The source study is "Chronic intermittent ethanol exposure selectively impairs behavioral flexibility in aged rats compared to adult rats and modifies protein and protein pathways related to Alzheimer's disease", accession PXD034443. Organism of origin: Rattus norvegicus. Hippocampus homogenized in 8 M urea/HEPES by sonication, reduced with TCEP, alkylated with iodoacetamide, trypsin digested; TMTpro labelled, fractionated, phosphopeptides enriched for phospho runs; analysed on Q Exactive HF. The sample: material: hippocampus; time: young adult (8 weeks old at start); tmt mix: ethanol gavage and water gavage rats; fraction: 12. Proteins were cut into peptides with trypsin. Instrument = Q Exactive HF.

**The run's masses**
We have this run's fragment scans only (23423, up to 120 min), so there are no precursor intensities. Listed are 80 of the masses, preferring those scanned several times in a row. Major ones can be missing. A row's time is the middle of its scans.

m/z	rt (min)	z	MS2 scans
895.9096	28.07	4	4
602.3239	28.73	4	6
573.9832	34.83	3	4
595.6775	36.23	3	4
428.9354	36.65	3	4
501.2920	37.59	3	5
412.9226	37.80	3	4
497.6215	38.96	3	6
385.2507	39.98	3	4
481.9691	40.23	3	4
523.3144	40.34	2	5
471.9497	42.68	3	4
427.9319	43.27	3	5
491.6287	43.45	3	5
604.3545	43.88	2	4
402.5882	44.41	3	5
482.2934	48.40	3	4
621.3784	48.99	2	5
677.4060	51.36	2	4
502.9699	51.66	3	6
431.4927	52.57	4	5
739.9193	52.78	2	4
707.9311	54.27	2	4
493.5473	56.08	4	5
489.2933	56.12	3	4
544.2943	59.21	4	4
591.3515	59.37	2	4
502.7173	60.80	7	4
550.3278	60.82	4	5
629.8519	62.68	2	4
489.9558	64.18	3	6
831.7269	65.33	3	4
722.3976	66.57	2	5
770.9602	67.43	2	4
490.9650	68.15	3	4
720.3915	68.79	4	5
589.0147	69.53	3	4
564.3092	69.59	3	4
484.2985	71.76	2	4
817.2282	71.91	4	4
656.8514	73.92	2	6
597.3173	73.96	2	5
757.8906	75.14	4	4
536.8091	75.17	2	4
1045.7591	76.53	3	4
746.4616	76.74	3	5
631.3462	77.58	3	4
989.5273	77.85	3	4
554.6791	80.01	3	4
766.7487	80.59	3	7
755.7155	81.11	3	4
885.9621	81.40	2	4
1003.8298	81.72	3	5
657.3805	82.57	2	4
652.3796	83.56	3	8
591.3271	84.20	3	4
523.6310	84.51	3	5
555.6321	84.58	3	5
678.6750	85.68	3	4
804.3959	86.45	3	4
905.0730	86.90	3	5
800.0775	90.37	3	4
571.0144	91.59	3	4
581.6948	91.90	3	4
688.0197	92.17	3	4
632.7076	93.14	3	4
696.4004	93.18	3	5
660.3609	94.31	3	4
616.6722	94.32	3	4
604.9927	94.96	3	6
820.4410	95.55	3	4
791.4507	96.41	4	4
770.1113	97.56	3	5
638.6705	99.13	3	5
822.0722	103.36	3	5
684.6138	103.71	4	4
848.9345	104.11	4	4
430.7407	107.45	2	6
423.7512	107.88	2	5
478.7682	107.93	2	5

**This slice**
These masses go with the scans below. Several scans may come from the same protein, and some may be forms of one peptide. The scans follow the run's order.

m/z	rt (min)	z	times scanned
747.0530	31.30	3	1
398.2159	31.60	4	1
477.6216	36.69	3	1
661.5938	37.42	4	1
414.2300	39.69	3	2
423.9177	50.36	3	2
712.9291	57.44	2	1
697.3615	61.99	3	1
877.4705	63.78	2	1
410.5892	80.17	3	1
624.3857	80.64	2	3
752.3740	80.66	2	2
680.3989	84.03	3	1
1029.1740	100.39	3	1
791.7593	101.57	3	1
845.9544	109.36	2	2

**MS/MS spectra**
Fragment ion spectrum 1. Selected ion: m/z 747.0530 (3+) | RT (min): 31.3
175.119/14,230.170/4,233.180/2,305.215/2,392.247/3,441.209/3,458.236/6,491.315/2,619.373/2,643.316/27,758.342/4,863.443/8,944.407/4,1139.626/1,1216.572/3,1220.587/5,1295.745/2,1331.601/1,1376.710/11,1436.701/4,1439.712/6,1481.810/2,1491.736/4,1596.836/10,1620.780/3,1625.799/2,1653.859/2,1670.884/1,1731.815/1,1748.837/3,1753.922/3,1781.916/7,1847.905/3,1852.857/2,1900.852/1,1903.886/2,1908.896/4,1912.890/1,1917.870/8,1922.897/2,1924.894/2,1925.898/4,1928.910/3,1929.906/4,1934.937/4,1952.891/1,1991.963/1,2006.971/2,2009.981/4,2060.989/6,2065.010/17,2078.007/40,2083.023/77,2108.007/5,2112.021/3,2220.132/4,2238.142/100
Likeliest peptide: [+304.2071]-SVQEDK[+304.2071]GEDGQPADR [99%]
Source protein: WD repeat domain 4 (Wdr4, D4A0Q3)
Fragment matches: y1 +R (175.119), y4 +PAD (458.236), y6 +GQ (643.316), y7 +D (758.342), y9 +GE (944.407), y10 +K[+304.2071] (1376.710), y11 +D (1491.736), y12 +E (1620.780), y13 +Q (1748.837), y14 +V (1847.905), b1 +[+304.2071]-S (392.247), b2 +V (491.315), b3 +Q (619.373), b5 +ED (863.443), b6 +K[+304.2071] (1295.745), b8 +GE (1481.810), b9 +D (1596.836), b10 +G (1653.859), b11 +Q (1781.916), y4-17 (441.209), y13-17 (1731.815), a11 (1753.922), cleaved tag (305.215)

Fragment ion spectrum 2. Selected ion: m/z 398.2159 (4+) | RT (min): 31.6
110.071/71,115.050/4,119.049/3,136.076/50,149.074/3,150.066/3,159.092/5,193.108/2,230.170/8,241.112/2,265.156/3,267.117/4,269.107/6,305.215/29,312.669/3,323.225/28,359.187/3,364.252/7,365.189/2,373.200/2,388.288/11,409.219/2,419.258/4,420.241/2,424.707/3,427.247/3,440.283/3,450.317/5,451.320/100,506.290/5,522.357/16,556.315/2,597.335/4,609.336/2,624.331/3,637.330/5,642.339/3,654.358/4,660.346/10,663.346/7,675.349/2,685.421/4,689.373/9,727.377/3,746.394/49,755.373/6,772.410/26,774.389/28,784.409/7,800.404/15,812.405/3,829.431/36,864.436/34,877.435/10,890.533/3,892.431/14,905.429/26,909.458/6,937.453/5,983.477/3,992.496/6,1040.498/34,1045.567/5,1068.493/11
Likeliest peptide: [+304.2071]-GGSMHMYAK[+304.2071] [99%]
Source protein: Pyruvate dehydrogenase E1 component subunit alpha, somatic form, mitochondrial (Pdha1, P26284) (or a close relative)
Fragment matches: y1 +K[+304.2071] (451.320), y2 +A (522.357), y3 +Y (685.421), b2 +[+304.2071]-GG (419.258), b3 +S (506.290), b4 +M (637.330), b5 +H (774.389), b6 +M (905.429), b7 +Y (1068.493), a4 (609.336), a5 (746.394), a6 (877.435), a7 (1040.498), int(MH-28) (241.112), int(MH) (269.107), imm(H) (110.071), imm(Y) (136.076), cleaved tag (305.215)

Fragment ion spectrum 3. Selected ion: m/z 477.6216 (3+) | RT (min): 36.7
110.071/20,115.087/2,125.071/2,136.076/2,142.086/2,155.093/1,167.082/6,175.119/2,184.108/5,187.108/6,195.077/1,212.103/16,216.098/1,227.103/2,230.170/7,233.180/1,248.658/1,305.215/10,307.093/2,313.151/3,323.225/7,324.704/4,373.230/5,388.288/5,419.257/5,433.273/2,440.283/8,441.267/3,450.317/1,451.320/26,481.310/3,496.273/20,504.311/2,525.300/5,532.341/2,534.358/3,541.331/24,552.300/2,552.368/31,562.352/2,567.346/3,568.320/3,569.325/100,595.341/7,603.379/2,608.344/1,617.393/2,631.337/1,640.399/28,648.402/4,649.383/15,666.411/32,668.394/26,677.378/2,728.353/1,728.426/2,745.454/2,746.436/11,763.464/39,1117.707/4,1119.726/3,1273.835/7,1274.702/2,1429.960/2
Likeliest peptide: [+304.2071]-TYVPNTK[+304.2071] [98%]
Source protein: Calcium-binding and coiled-coil domain-containing protein 1 (Calcoco1, Q66HR5)
Fragment matches: y1 +K[+304.2071] (451.320), y2 +T (552.368), y3 +N (666.411), y4 +P (763.464), b2 +[+304.2071]-TY (569.325), b3 +V (668.394), y2-18 (534.358), y3-18 (648.402), y3-17 (649.383), y3-18^2+ (324.704), y4-18 (745.454), y4-17 (746.436), y4-18^2+ (373.230), a2 (541.331), a3 (640.399), int(PN-28) (184.108), int(PN) (212.103), int(NT) (216.098), int(PNT) (313.151), imm(Y) (136.076), cleaved tag (305.215)

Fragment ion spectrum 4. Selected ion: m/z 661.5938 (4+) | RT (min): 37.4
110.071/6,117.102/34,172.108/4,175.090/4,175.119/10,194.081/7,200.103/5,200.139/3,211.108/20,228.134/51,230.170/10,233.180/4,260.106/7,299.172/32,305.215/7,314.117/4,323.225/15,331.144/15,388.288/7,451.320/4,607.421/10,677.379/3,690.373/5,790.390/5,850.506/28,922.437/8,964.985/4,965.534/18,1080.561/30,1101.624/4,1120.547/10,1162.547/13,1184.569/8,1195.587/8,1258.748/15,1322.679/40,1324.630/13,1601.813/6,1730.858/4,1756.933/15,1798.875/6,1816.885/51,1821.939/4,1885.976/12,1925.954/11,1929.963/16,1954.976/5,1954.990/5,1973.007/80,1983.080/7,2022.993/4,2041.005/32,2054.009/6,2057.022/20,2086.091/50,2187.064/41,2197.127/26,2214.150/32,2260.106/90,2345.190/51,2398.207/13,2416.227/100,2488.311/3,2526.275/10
Likeliest peptide: VQAMQISEK[+304.2071]EDDDNEK[+304.2071]R [99%]
Source protein: Protein CDV3 homolog (Cdv3, Q5XIM5)
Fragment matches: y1 +R (175.119), y2 +K[+304.2071] (607.421), y4 +NE (850.506), y5 +D (965.534), y6 +D (1080.561), y7 +D (1195.587), y8 +E (1324.630), y9 +K[+304.2071] (1756.933), y10 +E (1885.976), y11 +S (1973.007), y12 +I (2086.091), y13 +Q (2214.150), y14 +M (2345.190), y15 +A (2416.227), b2 +VQ (228.134), b3 +A (299.172), y11-18 (1954.990), y13-17 (2197.127), y15-18 (2398.207), y16-18 (2526.275), b2-17 (211.108), a2 (200.139), int(QA-28) (172.108), int(QA) (200.103), int(MQ) (260.106), int(QAM) (331.144), int(K[+304.2071]ED) (677.379), cleaved tag (305.215)

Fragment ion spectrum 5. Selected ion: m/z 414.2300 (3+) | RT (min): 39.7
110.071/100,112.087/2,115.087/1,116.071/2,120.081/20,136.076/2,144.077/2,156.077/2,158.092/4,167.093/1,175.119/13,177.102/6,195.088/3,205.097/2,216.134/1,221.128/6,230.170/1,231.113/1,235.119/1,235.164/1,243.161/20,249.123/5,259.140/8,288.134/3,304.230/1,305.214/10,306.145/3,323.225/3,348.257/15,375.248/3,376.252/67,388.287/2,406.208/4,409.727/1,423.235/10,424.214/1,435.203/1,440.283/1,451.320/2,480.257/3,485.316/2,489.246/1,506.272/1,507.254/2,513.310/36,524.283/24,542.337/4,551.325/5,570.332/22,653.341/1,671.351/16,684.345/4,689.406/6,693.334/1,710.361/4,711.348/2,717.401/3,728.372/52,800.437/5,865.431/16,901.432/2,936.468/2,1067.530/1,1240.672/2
Likeliest peptide: [+304.2071]-AHGFTFTR [99%]
Source protein: a variant or close relative of Pyruvate dehydrogenase E1 component subunit alpha, somatic form, mitochondrial (Pdha1, P26284)
Fragment matches: y1 +R (175.119), y3 +FT (423.235), y4 +T (524.283), y5 +F (671.351), y6 +G (728.372), y7 +H (865.431), b1 +[+304.2071]-A (376.252), b2 +H (513.310), b3 +G (570.332), b4 +F (717.401), b5^2+ +T (409.727), y1-17 (158.092), y2-17 (259.140), y3-17 (406.208), y4-18 (506.272), y4-17 (507.254), y5-18 (653.341), y6-18 (710.361), y6-17 (711.348), y7-18^2+ (424.214), b5-18 (800.437), a1 (348.257), a2 (485.316), a3 (542.337), a4 (689.406), p (1240.672), int(HG-28) (167.093), int(GF-28) (177.102), int(HG) (195.088), int(GF) (205.097), int(FT-28) (221.128), int(FT-18) (231.113), int(FT) (249.123), int(GFT-18) (288.134), int(GFT) (306.145), imm(H) (110.071), imm(R-17) (112.087), imm(F) (120.081), cleaved tag (305.214)

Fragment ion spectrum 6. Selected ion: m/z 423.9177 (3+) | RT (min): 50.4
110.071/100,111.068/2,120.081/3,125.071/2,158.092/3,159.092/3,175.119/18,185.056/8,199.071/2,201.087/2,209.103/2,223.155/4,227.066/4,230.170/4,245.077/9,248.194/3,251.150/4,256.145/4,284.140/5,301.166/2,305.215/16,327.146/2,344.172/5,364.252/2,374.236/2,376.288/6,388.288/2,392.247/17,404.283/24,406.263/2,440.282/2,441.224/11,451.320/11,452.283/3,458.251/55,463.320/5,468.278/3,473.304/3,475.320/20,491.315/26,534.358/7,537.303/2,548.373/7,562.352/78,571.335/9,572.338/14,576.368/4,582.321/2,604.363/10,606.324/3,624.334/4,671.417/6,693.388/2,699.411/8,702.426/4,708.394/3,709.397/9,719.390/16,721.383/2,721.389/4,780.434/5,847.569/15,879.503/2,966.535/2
Likeliest peptide: [+304.2071]-SVAHLPWR [99%]
Source protein: CLPTM1 regulator of GABA type A receptor forward trafficking (Clptm1, A0ABK0M049)
Fragment matches: y1 +R (175.119), y3 +PW (458.251), y4 +L (571.335), y5 +H (708.394), b1 +[+304.2071]-S (392.247), b2 +V (491.315), b3 +A (562.352), b4 +H (699.411), y1-17 (158.092), y2-17 (344.172), y3-17 (441.224), b2-18 (473.304), a1 (364.252), a2 (463.320), a3 (534.358), a4 (671.417), int(AH) (209.103), int(HL-28) (223.155), int(HL) (251.150), int(PW-28) (256.145), int(PW) (284.140), imm(H) (110.071), imm(W) (159.092), cleaved tag (305.215)

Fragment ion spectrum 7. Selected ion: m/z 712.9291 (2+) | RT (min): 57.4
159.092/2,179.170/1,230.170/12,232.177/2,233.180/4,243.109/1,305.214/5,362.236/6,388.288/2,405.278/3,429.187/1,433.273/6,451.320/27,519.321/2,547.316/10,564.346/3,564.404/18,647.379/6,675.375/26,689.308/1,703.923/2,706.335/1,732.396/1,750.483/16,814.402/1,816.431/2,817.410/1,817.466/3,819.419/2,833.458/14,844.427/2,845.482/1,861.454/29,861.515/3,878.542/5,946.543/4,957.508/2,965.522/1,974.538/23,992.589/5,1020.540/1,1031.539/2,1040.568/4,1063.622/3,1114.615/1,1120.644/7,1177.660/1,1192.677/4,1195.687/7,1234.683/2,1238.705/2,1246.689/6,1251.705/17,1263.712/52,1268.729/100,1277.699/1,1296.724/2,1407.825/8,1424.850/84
Likeliest peptide: [+304.2071]-GANQWIK[+304.2071] [99%]
Source protein: Pyruvate dehydrogenase E1 component subunit alpha, somatic form, mitochondrial (Pdha1, P26284)
Fragment matches: y1 +K[+304.2071] (451.320), y2 +I (564.404), y3 +W (750.483), y4 +Q (878.542), y5 +N (992.589), y6 +A (1063.622), b1 +[+304.2071]-G (362.236), b2 +A (433.273), b3 +N (547.316), b4 +Q (675.375), b5 +W (861.454), b6 +I (974.538), y4-17 (861.515), b5-17 (844.427), b6-17 (957.508), a2 (405.278), a3 (519.321), a4 (647.379), a5 (833.458), a6 (946.543), p-18^2+ (703.923), p (1424.850), int(NQW) (429.187), imm(W) (159.092), cleaved tag (305.214)

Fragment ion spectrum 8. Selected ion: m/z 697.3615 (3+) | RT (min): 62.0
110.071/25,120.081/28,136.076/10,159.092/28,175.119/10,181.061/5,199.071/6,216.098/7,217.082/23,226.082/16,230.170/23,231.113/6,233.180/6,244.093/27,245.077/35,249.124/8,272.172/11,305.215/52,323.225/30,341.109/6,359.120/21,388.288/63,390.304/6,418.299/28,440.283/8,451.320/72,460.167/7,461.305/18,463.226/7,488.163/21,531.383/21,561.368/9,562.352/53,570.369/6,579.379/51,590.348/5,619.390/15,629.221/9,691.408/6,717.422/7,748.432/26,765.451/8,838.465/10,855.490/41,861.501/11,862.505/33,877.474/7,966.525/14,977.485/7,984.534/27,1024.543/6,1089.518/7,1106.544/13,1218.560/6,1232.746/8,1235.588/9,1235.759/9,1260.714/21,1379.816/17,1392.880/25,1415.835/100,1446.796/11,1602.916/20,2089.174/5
Likeliest peptide: DENEWK[+304.2071]EFEQK[+304.2071] [99%]
Source protein: Protein CDV3 homolog (Cdv3, Q5XIM5)
Fragment matches: y1 +K[+304.2071] (451.320), y2 +Q (579.379), y4 +FE (855.490), y5 +E (984.534), y7 +WK[+304.2071] (1602.916), b2 +DE (245.077), b3 +N (359.120), b4 +E (488.163), b6 +WK[+304.2071] (1106.544), b7 +E (1235.588), y2-18 (561.368), y2-17 (562.352), y4-17 (838.465), y5-18 (966.525), b3-18 (341.109), b6-17 (1089.518), b7-17 (1218.560), a2 (217.082), a4 (460.167), int(EWK[+304.2071]) (748.432), int(EWK[+304.2071]E) (877.474), imm(F) (120.081), imm(W) (159.092), cleaved tag (305.215)

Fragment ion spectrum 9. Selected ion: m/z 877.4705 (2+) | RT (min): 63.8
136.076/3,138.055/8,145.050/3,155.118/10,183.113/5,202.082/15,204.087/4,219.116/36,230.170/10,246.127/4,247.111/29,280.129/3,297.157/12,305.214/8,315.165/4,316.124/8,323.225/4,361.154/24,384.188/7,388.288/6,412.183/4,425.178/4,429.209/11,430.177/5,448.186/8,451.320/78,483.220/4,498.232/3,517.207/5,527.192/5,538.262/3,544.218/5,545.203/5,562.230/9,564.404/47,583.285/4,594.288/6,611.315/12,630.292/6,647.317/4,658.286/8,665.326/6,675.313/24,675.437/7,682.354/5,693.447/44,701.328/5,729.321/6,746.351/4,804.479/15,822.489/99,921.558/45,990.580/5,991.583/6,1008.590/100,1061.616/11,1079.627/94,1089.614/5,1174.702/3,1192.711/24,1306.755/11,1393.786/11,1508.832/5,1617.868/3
Likeliest peptide: M[+15.9949]VNSNLASVEELK[+304.2071] [99%]
Source protein: Pyruvate dehydrogenase E1 component subunit alpha, somatic form, mitochondrial (Pdha1, P26284)
Fragment matches: y1 +K[+304.2071] (451.320), y2 +L (564.404), y3 +E (693.447), y4 +E (822.489), y5 +V (921.558), y6 +S (1008.590), y7 +A (1079.627), y8 +L (1192.711), y9 +N (1306.755), y10 +S (1393.786), b2 +M[+15.9949]V (247.111), b3 +N (361.154), b4 +S (448.186), b5 +N (562.230), b6 +L (675.313), b7 +A (746.351), y3-18 (675.437), y4-18 (804.479), y6-18 (990.580), y7-18 (1061.616), y8-18 (1174.702), b2-64 (183.113), b3-64 (297.157), b4-64 (384.188), b4-18 (430.177), b5-64 (498.232), b5-18 (544.218), b5-17 (545.203), b6-64 (611.315), b6-17 (658.286), b7-64 (682.354), b7-17 (729.321), a2 (219.116), a6 (647.317), int(NS) (202.082), int(SNL) (315.165), int(NSN) (316.124), int(NSNL) (429.209), cleaved tag (305.214)

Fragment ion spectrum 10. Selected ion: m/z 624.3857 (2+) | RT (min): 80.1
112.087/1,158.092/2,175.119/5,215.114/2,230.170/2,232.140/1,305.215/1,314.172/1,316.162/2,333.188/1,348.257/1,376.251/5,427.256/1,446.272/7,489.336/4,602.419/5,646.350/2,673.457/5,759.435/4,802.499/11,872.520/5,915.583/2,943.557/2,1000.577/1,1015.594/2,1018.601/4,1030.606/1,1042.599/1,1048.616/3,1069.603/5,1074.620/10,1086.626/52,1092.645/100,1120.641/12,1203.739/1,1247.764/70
Likeliest peptide: [+304.2071]-AILAELTGR [99%]
Source protein: Pyruvate dehydrogenase E1 component subunit alpha, somatic form, mitochondrial (Pdha1, P26284)
Fragment matches: y1 +R (175.119), y2 +G (232.140), y3 +T (333.188), y4 +L (446.272), y6 +AE (646.350), y7 +L (759.435), y8 +I (872.520), b1 +[+304.2071]-A (376.251), b2 +I (489.336), b3 +L (602.419), b4 +A (673.457), b5 +E (802.499), b6 +L (915.583), y1-17 (158.092), y2-17 (215.114), y3-17 (316.162), a1 (348.257), p (1247.764), imm(R-17) (112.087), cleaved tag (305.215)

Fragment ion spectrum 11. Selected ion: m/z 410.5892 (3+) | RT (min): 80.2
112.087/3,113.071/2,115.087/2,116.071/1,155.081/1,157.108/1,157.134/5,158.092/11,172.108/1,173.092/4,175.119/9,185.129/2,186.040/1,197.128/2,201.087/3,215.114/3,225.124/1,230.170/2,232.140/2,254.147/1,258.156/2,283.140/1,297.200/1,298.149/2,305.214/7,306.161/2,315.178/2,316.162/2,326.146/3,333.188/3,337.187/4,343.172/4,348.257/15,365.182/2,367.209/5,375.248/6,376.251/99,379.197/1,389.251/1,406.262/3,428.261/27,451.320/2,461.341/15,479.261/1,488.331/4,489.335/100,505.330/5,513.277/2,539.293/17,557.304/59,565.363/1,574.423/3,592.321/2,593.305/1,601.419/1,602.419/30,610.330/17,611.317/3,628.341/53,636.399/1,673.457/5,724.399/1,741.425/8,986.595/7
Likeliest peptide: [+304.2071]-AILAE[-18.0106]LTGR [35%]; or [+304.2071]-AILAELT[-18.0106]GR [30%]; or none of these [35%]
The peaks do not settle the modification site.
Source protein: Pyruvate dehydrogenase E1 component subunit alpha, somatic form, mitochondrial (Pdha1, P26284), if the peptide is right
Fragment matches (first sequence): y1 +R (175.119), y2 +G (232.140), y3 +T (333.188), y5 +E[-18.0106]L (557.304), y6 +A (628.341), y7 +L (741.425), b1 +[+304.2071]-A (376.251), b2 +I (489.335), b3 +L (602.419), b4 +A (673.457), y1-18 (157.108), y1-17 (158.092), y2-17 (215.114), y3-18 (315.178), y3-17 (316.162), y4-18 (428.261), y5-18 (539.293), y6-18 (610.330), y6-17 (611.317), y6-17^2+ (306.161), y7-17 (724.399), a1 (348.257), a2 (461.341), a3 (574.423), int(LA-28) (157.134), int(LA) (185.129), int(E[-18.0106]L-28) (197.128), int(E[-18.0106]L) (225.124), imm(R-17) (112.087), cleaved tag (305.214)

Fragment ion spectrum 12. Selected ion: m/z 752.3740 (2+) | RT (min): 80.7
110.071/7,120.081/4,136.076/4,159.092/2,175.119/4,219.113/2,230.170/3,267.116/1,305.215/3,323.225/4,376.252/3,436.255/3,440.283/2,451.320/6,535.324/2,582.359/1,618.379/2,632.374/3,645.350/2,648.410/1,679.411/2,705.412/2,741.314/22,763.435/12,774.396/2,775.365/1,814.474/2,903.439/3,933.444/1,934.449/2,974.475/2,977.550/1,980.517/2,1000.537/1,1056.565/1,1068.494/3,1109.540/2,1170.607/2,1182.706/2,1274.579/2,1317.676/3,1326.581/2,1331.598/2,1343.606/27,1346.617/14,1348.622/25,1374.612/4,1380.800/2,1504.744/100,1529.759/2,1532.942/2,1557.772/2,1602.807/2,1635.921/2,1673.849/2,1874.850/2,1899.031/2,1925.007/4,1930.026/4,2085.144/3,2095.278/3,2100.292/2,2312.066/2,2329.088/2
Likeliest peptide: [+304.2071]-MVLDWC[+57.0215]YGR [99%]
Source protein: NLR family member X1 (Nlrx1, Q5FVQ8)
Fragment matches: y1 +R (175.119), y5 (741.314), y8 +VLD (1068.494), b1 +[+304.2071]-M (436.255), b2 +V (535.324), b3 +L (648.410), b4 +D (763.435), b6 +WC[+57.0215] (1109.540), imm(Y) (136.076), imm(W) (159.092), cleaved tag (305.215)

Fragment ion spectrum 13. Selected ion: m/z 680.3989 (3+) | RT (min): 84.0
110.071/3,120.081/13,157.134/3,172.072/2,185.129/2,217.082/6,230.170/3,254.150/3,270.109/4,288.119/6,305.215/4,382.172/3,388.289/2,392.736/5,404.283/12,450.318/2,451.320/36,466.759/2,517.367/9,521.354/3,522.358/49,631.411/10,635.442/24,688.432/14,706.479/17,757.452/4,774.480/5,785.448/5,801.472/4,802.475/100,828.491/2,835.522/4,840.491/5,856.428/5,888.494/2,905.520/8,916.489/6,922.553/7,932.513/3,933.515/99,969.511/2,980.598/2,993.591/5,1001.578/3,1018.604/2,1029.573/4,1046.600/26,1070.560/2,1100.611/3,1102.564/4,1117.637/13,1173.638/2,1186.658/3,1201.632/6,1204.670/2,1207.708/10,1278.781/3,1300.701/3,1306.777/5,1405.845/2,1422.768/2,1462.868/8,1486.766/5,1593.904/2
Likeliest peptide: [+304.2071]-VLNGNMLASEALAK[+304.2071] [99%]
Source protein: inositol-1,4-bisphosphate 1-phosphatase (Inpp1, A0ABK0LV86)
Fragment matches: y1 +K[+304.2071] (451.320), y2 +A (522.358), y3 +L (635.442), y4 +A (706.479), y5 +E (835.522), y6 +S (922.553), y7 +A (993.591), b1 +[+304.2071]-V (404.283), b2 +L (517.367), b3 +N (631.411), b4 +G (688.432), b5 +N (802.475), b6 +M (933.515), b7 +L (1046.600), b8 +A (1117.637), b9 +S (1204.670), y6-17 (905.520), b5-17 (785.448), b6-17 (916.489), b7-17 (1029.573), b8-17 (1100.611), b9-18 (1186.658), a5 (774.480), a7 (1018.604), int(LA-28) (157.134), int(NG) (172.072), int(LA) (185.129), int(SE) (217.082), int(ASE-18) (270.109), int(ASE) (288.119), cleaved tag (305.215)

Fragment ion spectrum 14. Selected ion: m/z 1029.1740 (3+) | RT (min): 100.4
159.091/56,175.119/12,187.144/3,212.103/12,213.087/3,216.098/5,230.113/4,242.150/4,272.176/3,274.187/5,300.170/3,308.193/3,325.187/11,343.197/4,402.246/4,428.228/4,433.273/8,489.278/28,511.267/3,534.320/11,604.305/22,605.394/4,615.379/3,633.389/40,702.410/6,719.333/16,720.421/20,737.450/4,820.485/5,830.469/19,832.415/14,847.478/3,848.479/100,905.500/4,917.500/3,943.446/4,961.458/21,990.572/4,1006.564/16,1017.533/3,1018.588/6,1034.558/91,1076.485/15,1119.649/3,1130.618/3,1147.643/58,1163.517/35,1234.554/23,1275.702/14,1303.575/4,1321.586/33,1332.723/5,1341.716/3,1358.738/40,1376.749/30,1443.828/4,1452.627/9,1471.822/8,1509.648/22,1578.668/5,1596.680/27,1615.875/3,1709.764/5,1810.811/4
Likeliest peptide: [+304.2071]-QTVSQWLQTLSGMSASDELDDSQVR [99%]
Source protein: Vacuolar protein sorting-associated protein 28 homolog (Vps28, B5DEN9)
Fragment matches: y1 +R (175.119), y2 +V (274.187), y3 +Q (402.246), y4 +S (489.278), y5 +D (604.305), y6 +D (719.333), y7 +L (832.415), y8 +E (961.458), y9 +D (1076.485), y10 +S (1163.517), y11 +A (1234.554), y12 +S (1321.586), y13 +M (1452.627), y14 +G (1509.648), y15 +S (1596.680), y16 +L (1709.764), y17 +T (1810.811), b1 +[+304.2071]-Q (433.273), b2 +T (534.320), b3 +V (633.389), b4 +S (720.421), b5 +Q (848.479), b6 +W (1034.558), b7 +L (1147.643), b8 +Q (1275.702), b9 +T (1376.749), y8-18 (943.446), y12-18 (1303.575), y15-18 (1578.668), b3-18 (615.379), b4-18 (702.410), b5-18 (830.469), b6-17 (1017.533), b7-17 (1130.618), b9-18 (1358.738), b10-18 (1471.822), b12-18 (1615.875), a3 (605.394), a5 (820.485), a6 (1006.564), a7 (1119.649), int(QT-18) (212.103), int(SQ) (216.098), int(QT) (230.113), int(LQ) (242.150), int(WL-28) (272.176), int(WL) (300.170), int(LQT-18) (325.187), int(LQT) (343.197), int(QWL) (428.228), imm(W) (159.091)

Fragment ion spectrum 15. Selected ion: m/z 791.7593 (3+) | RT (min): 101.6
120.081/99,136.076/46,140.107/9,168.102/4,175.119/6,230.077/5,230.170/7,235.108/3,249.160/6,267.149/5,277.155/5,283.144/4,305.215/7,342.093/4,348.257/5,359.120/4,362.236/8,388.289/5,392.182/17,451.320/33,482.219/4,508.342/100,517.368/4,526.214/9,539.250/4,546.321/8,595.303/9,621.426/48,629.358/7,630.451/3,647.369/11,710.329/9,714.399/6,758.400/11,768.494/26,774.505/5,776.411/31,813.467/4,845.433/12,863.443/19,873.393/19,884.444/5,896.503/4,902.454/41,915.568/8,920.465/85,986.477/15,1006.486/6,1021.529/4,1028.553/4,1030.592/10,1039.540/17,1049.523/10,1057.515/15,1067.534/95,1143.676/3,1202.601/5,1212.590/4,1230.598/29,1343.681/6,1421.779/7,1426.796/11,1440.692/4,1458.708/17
Likeliest peptide: [+304.2071]-GPSTESGFYLDFFLGK[+304.2071] [99%]
Source protein: Threonine--tRNA ligase, mitochondrial (Tars2, Q68FW7)
Fragment matches: y1 +K[+304.2071] (451.320), y2 +G (508.342), y3 +L (621.426), y4 +F (768.494), y5 +F (915.568), y6 +D (1030.592), y7 +L (1143.676), b1 +[+304.2071]-G (362.236), b3 +PS (546.321), b4 +T (647.369), b5 +E (776.411), b6 +S (863.443), b7 +G (920.465), b8 +F (1067.534), b9 +Y (1230.598), b10 +L (1343.681), b11 +D (1458.708), b4-18 (629.358), b5-18 (758.400), b6-18 (845.433), b7-18 (902.454), b8-18 (1049.523), b9-18 (1212.590), b11-18 (1440.692), a8 (1039.540), a9 (1202.601), int(YL-28) (249.160), int(YL) (277.155), int(YLD) (392.182), int(FYLD) (539.250), imm(F) (120.081), imm(Y) (136.076), cleaved tag (305.215)

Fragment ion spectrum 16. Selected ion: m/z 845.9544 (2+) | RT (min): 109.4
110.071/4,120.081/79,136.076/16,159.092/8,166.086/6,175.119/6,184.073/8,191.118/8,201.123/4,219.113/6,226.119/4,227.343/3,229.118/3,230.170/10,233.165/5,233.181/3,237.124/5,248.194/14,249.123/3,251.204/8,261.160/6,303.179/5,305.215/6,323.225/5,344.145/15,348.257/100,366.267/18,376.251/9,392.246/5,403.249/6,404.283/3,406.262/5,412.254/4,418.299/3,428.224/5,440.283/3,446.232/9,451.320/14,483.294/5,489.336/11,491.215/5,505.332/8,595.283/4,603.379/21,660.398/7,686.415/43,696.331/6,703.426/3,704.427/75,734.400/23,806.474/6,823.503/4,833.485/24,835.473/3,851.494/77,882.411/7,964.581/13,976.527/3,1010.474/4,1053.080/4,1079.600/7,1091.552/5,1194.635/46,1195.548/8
Likeliest peptide: [+304.2071]-ALNTFIDDLFAF [99%]
Source protein: CLPTM1 regulator of GABA type A receptor forward trafficking (Clptm1, A0ABK0M049)
Fragment matches: y1 +F (166.086), y2 +A (237.124), b1 +[+304.2071]-A (376.251), b2 +L (489.336), b3 +N (603.379), b4 +T (704.427), b5 +F (851.494), b6 +I (964.581), b7 +D (1079.600), b8 +D (1194.635), y2-18 (219.113), b4-18 (686.415), b5-18 (833.485), a1 (348.257), a5 (823.503), int(ID-28) (201.123), int(ID) (229.118), int(FI-28) (233.165), int(TF) (249.123), int(FI) (261.160), int(IDD) (344.145), int(FIDD) (491.215), imm(F) (120.081), cleaved tag (305.215)

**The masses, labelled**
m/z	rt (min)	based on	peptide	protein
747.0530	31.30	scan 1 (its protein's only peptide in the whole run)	[+304.2071]-SVQEDK[+304.2071]GEDGQPADR	Wdr4 (rests on one peptide)
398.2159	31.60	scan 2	[+304.2071]-GGSMHMYAK[+304.2071]	Pdha1 (or a close relative)
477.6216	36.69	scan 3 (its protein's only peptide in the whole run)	[+304.2071]-TYVPNTK[+304.2071]	Calcoco1 (rests on one peptide)
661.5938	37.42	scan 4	VQAMQISEK[+304.2071]EDDDNEK[+304.2071]R	Cdv3
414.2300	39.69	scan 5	[+304.2071]-AHGFTFTR	a variant or close relative of Pdha1
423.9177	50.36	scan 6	[+304.2071]-SVAHLPWR	Clptm1
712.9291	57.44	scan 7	[+304.2071]-GANQWIK[+304.2071]	Pdha1
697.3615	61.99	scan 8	DENEWK[+304.2071]EFEQK[+304.2071]	Cdv3
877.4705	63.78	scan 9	M[+15.9949]VNSNLASVEELK[+304.2071]	Pdha1
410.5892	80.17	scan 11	[+304.2071]-AILAE[-18.0106]LTGR (only a guess)	Pdha1, if the peptide is right
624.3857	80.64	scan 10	[+304.2071]-AILAELTGR	Pdha1
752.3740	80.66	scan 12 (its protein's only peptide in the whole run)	[+304.2071]-MVLDWC[+57.0215]YGR	Nlrx1 (rests on one peptide)
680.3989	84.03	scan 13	[+304.2071]-VLNGNMLASEALAK[+304.2071]	Inpp1
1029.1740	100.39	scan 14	[+304.2071]-QTVSQWLQTLSGMSASDELDDSQVR	Vps28
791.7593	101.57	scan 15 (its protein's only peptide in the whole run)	[+304.2071]-GPSTESGFYLDFFLGK[+304.2071]	Tars2 (rests on one peptide)
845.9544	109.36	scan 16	[+304.2071]-ALNTFIDDLFAF	Clptm1

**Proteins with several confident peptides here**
- Scans 2, 5, 7, 9 and 10: 5 peptides of Pyruvate dehydrogenase E1 component subunit alpha, somatic form, mitochondrial (Pdha1, P26284) or of its close relatives. Scan 11 may belong here too.
- Scans 4 and 8: 2 peptides of Protein CDV3 homolog (Cdv3, Q5XIM5). These scans cover residues 106-116 and 125-141 of its 236 residues.
- Scans 6 and 16: 2 peptides of CLPTM1 regulator of GABA type A receptor forward trafficking (Clptm1, A0ABK0M049). These scans cover residues 555-562 and 568-579 of its 684 residues.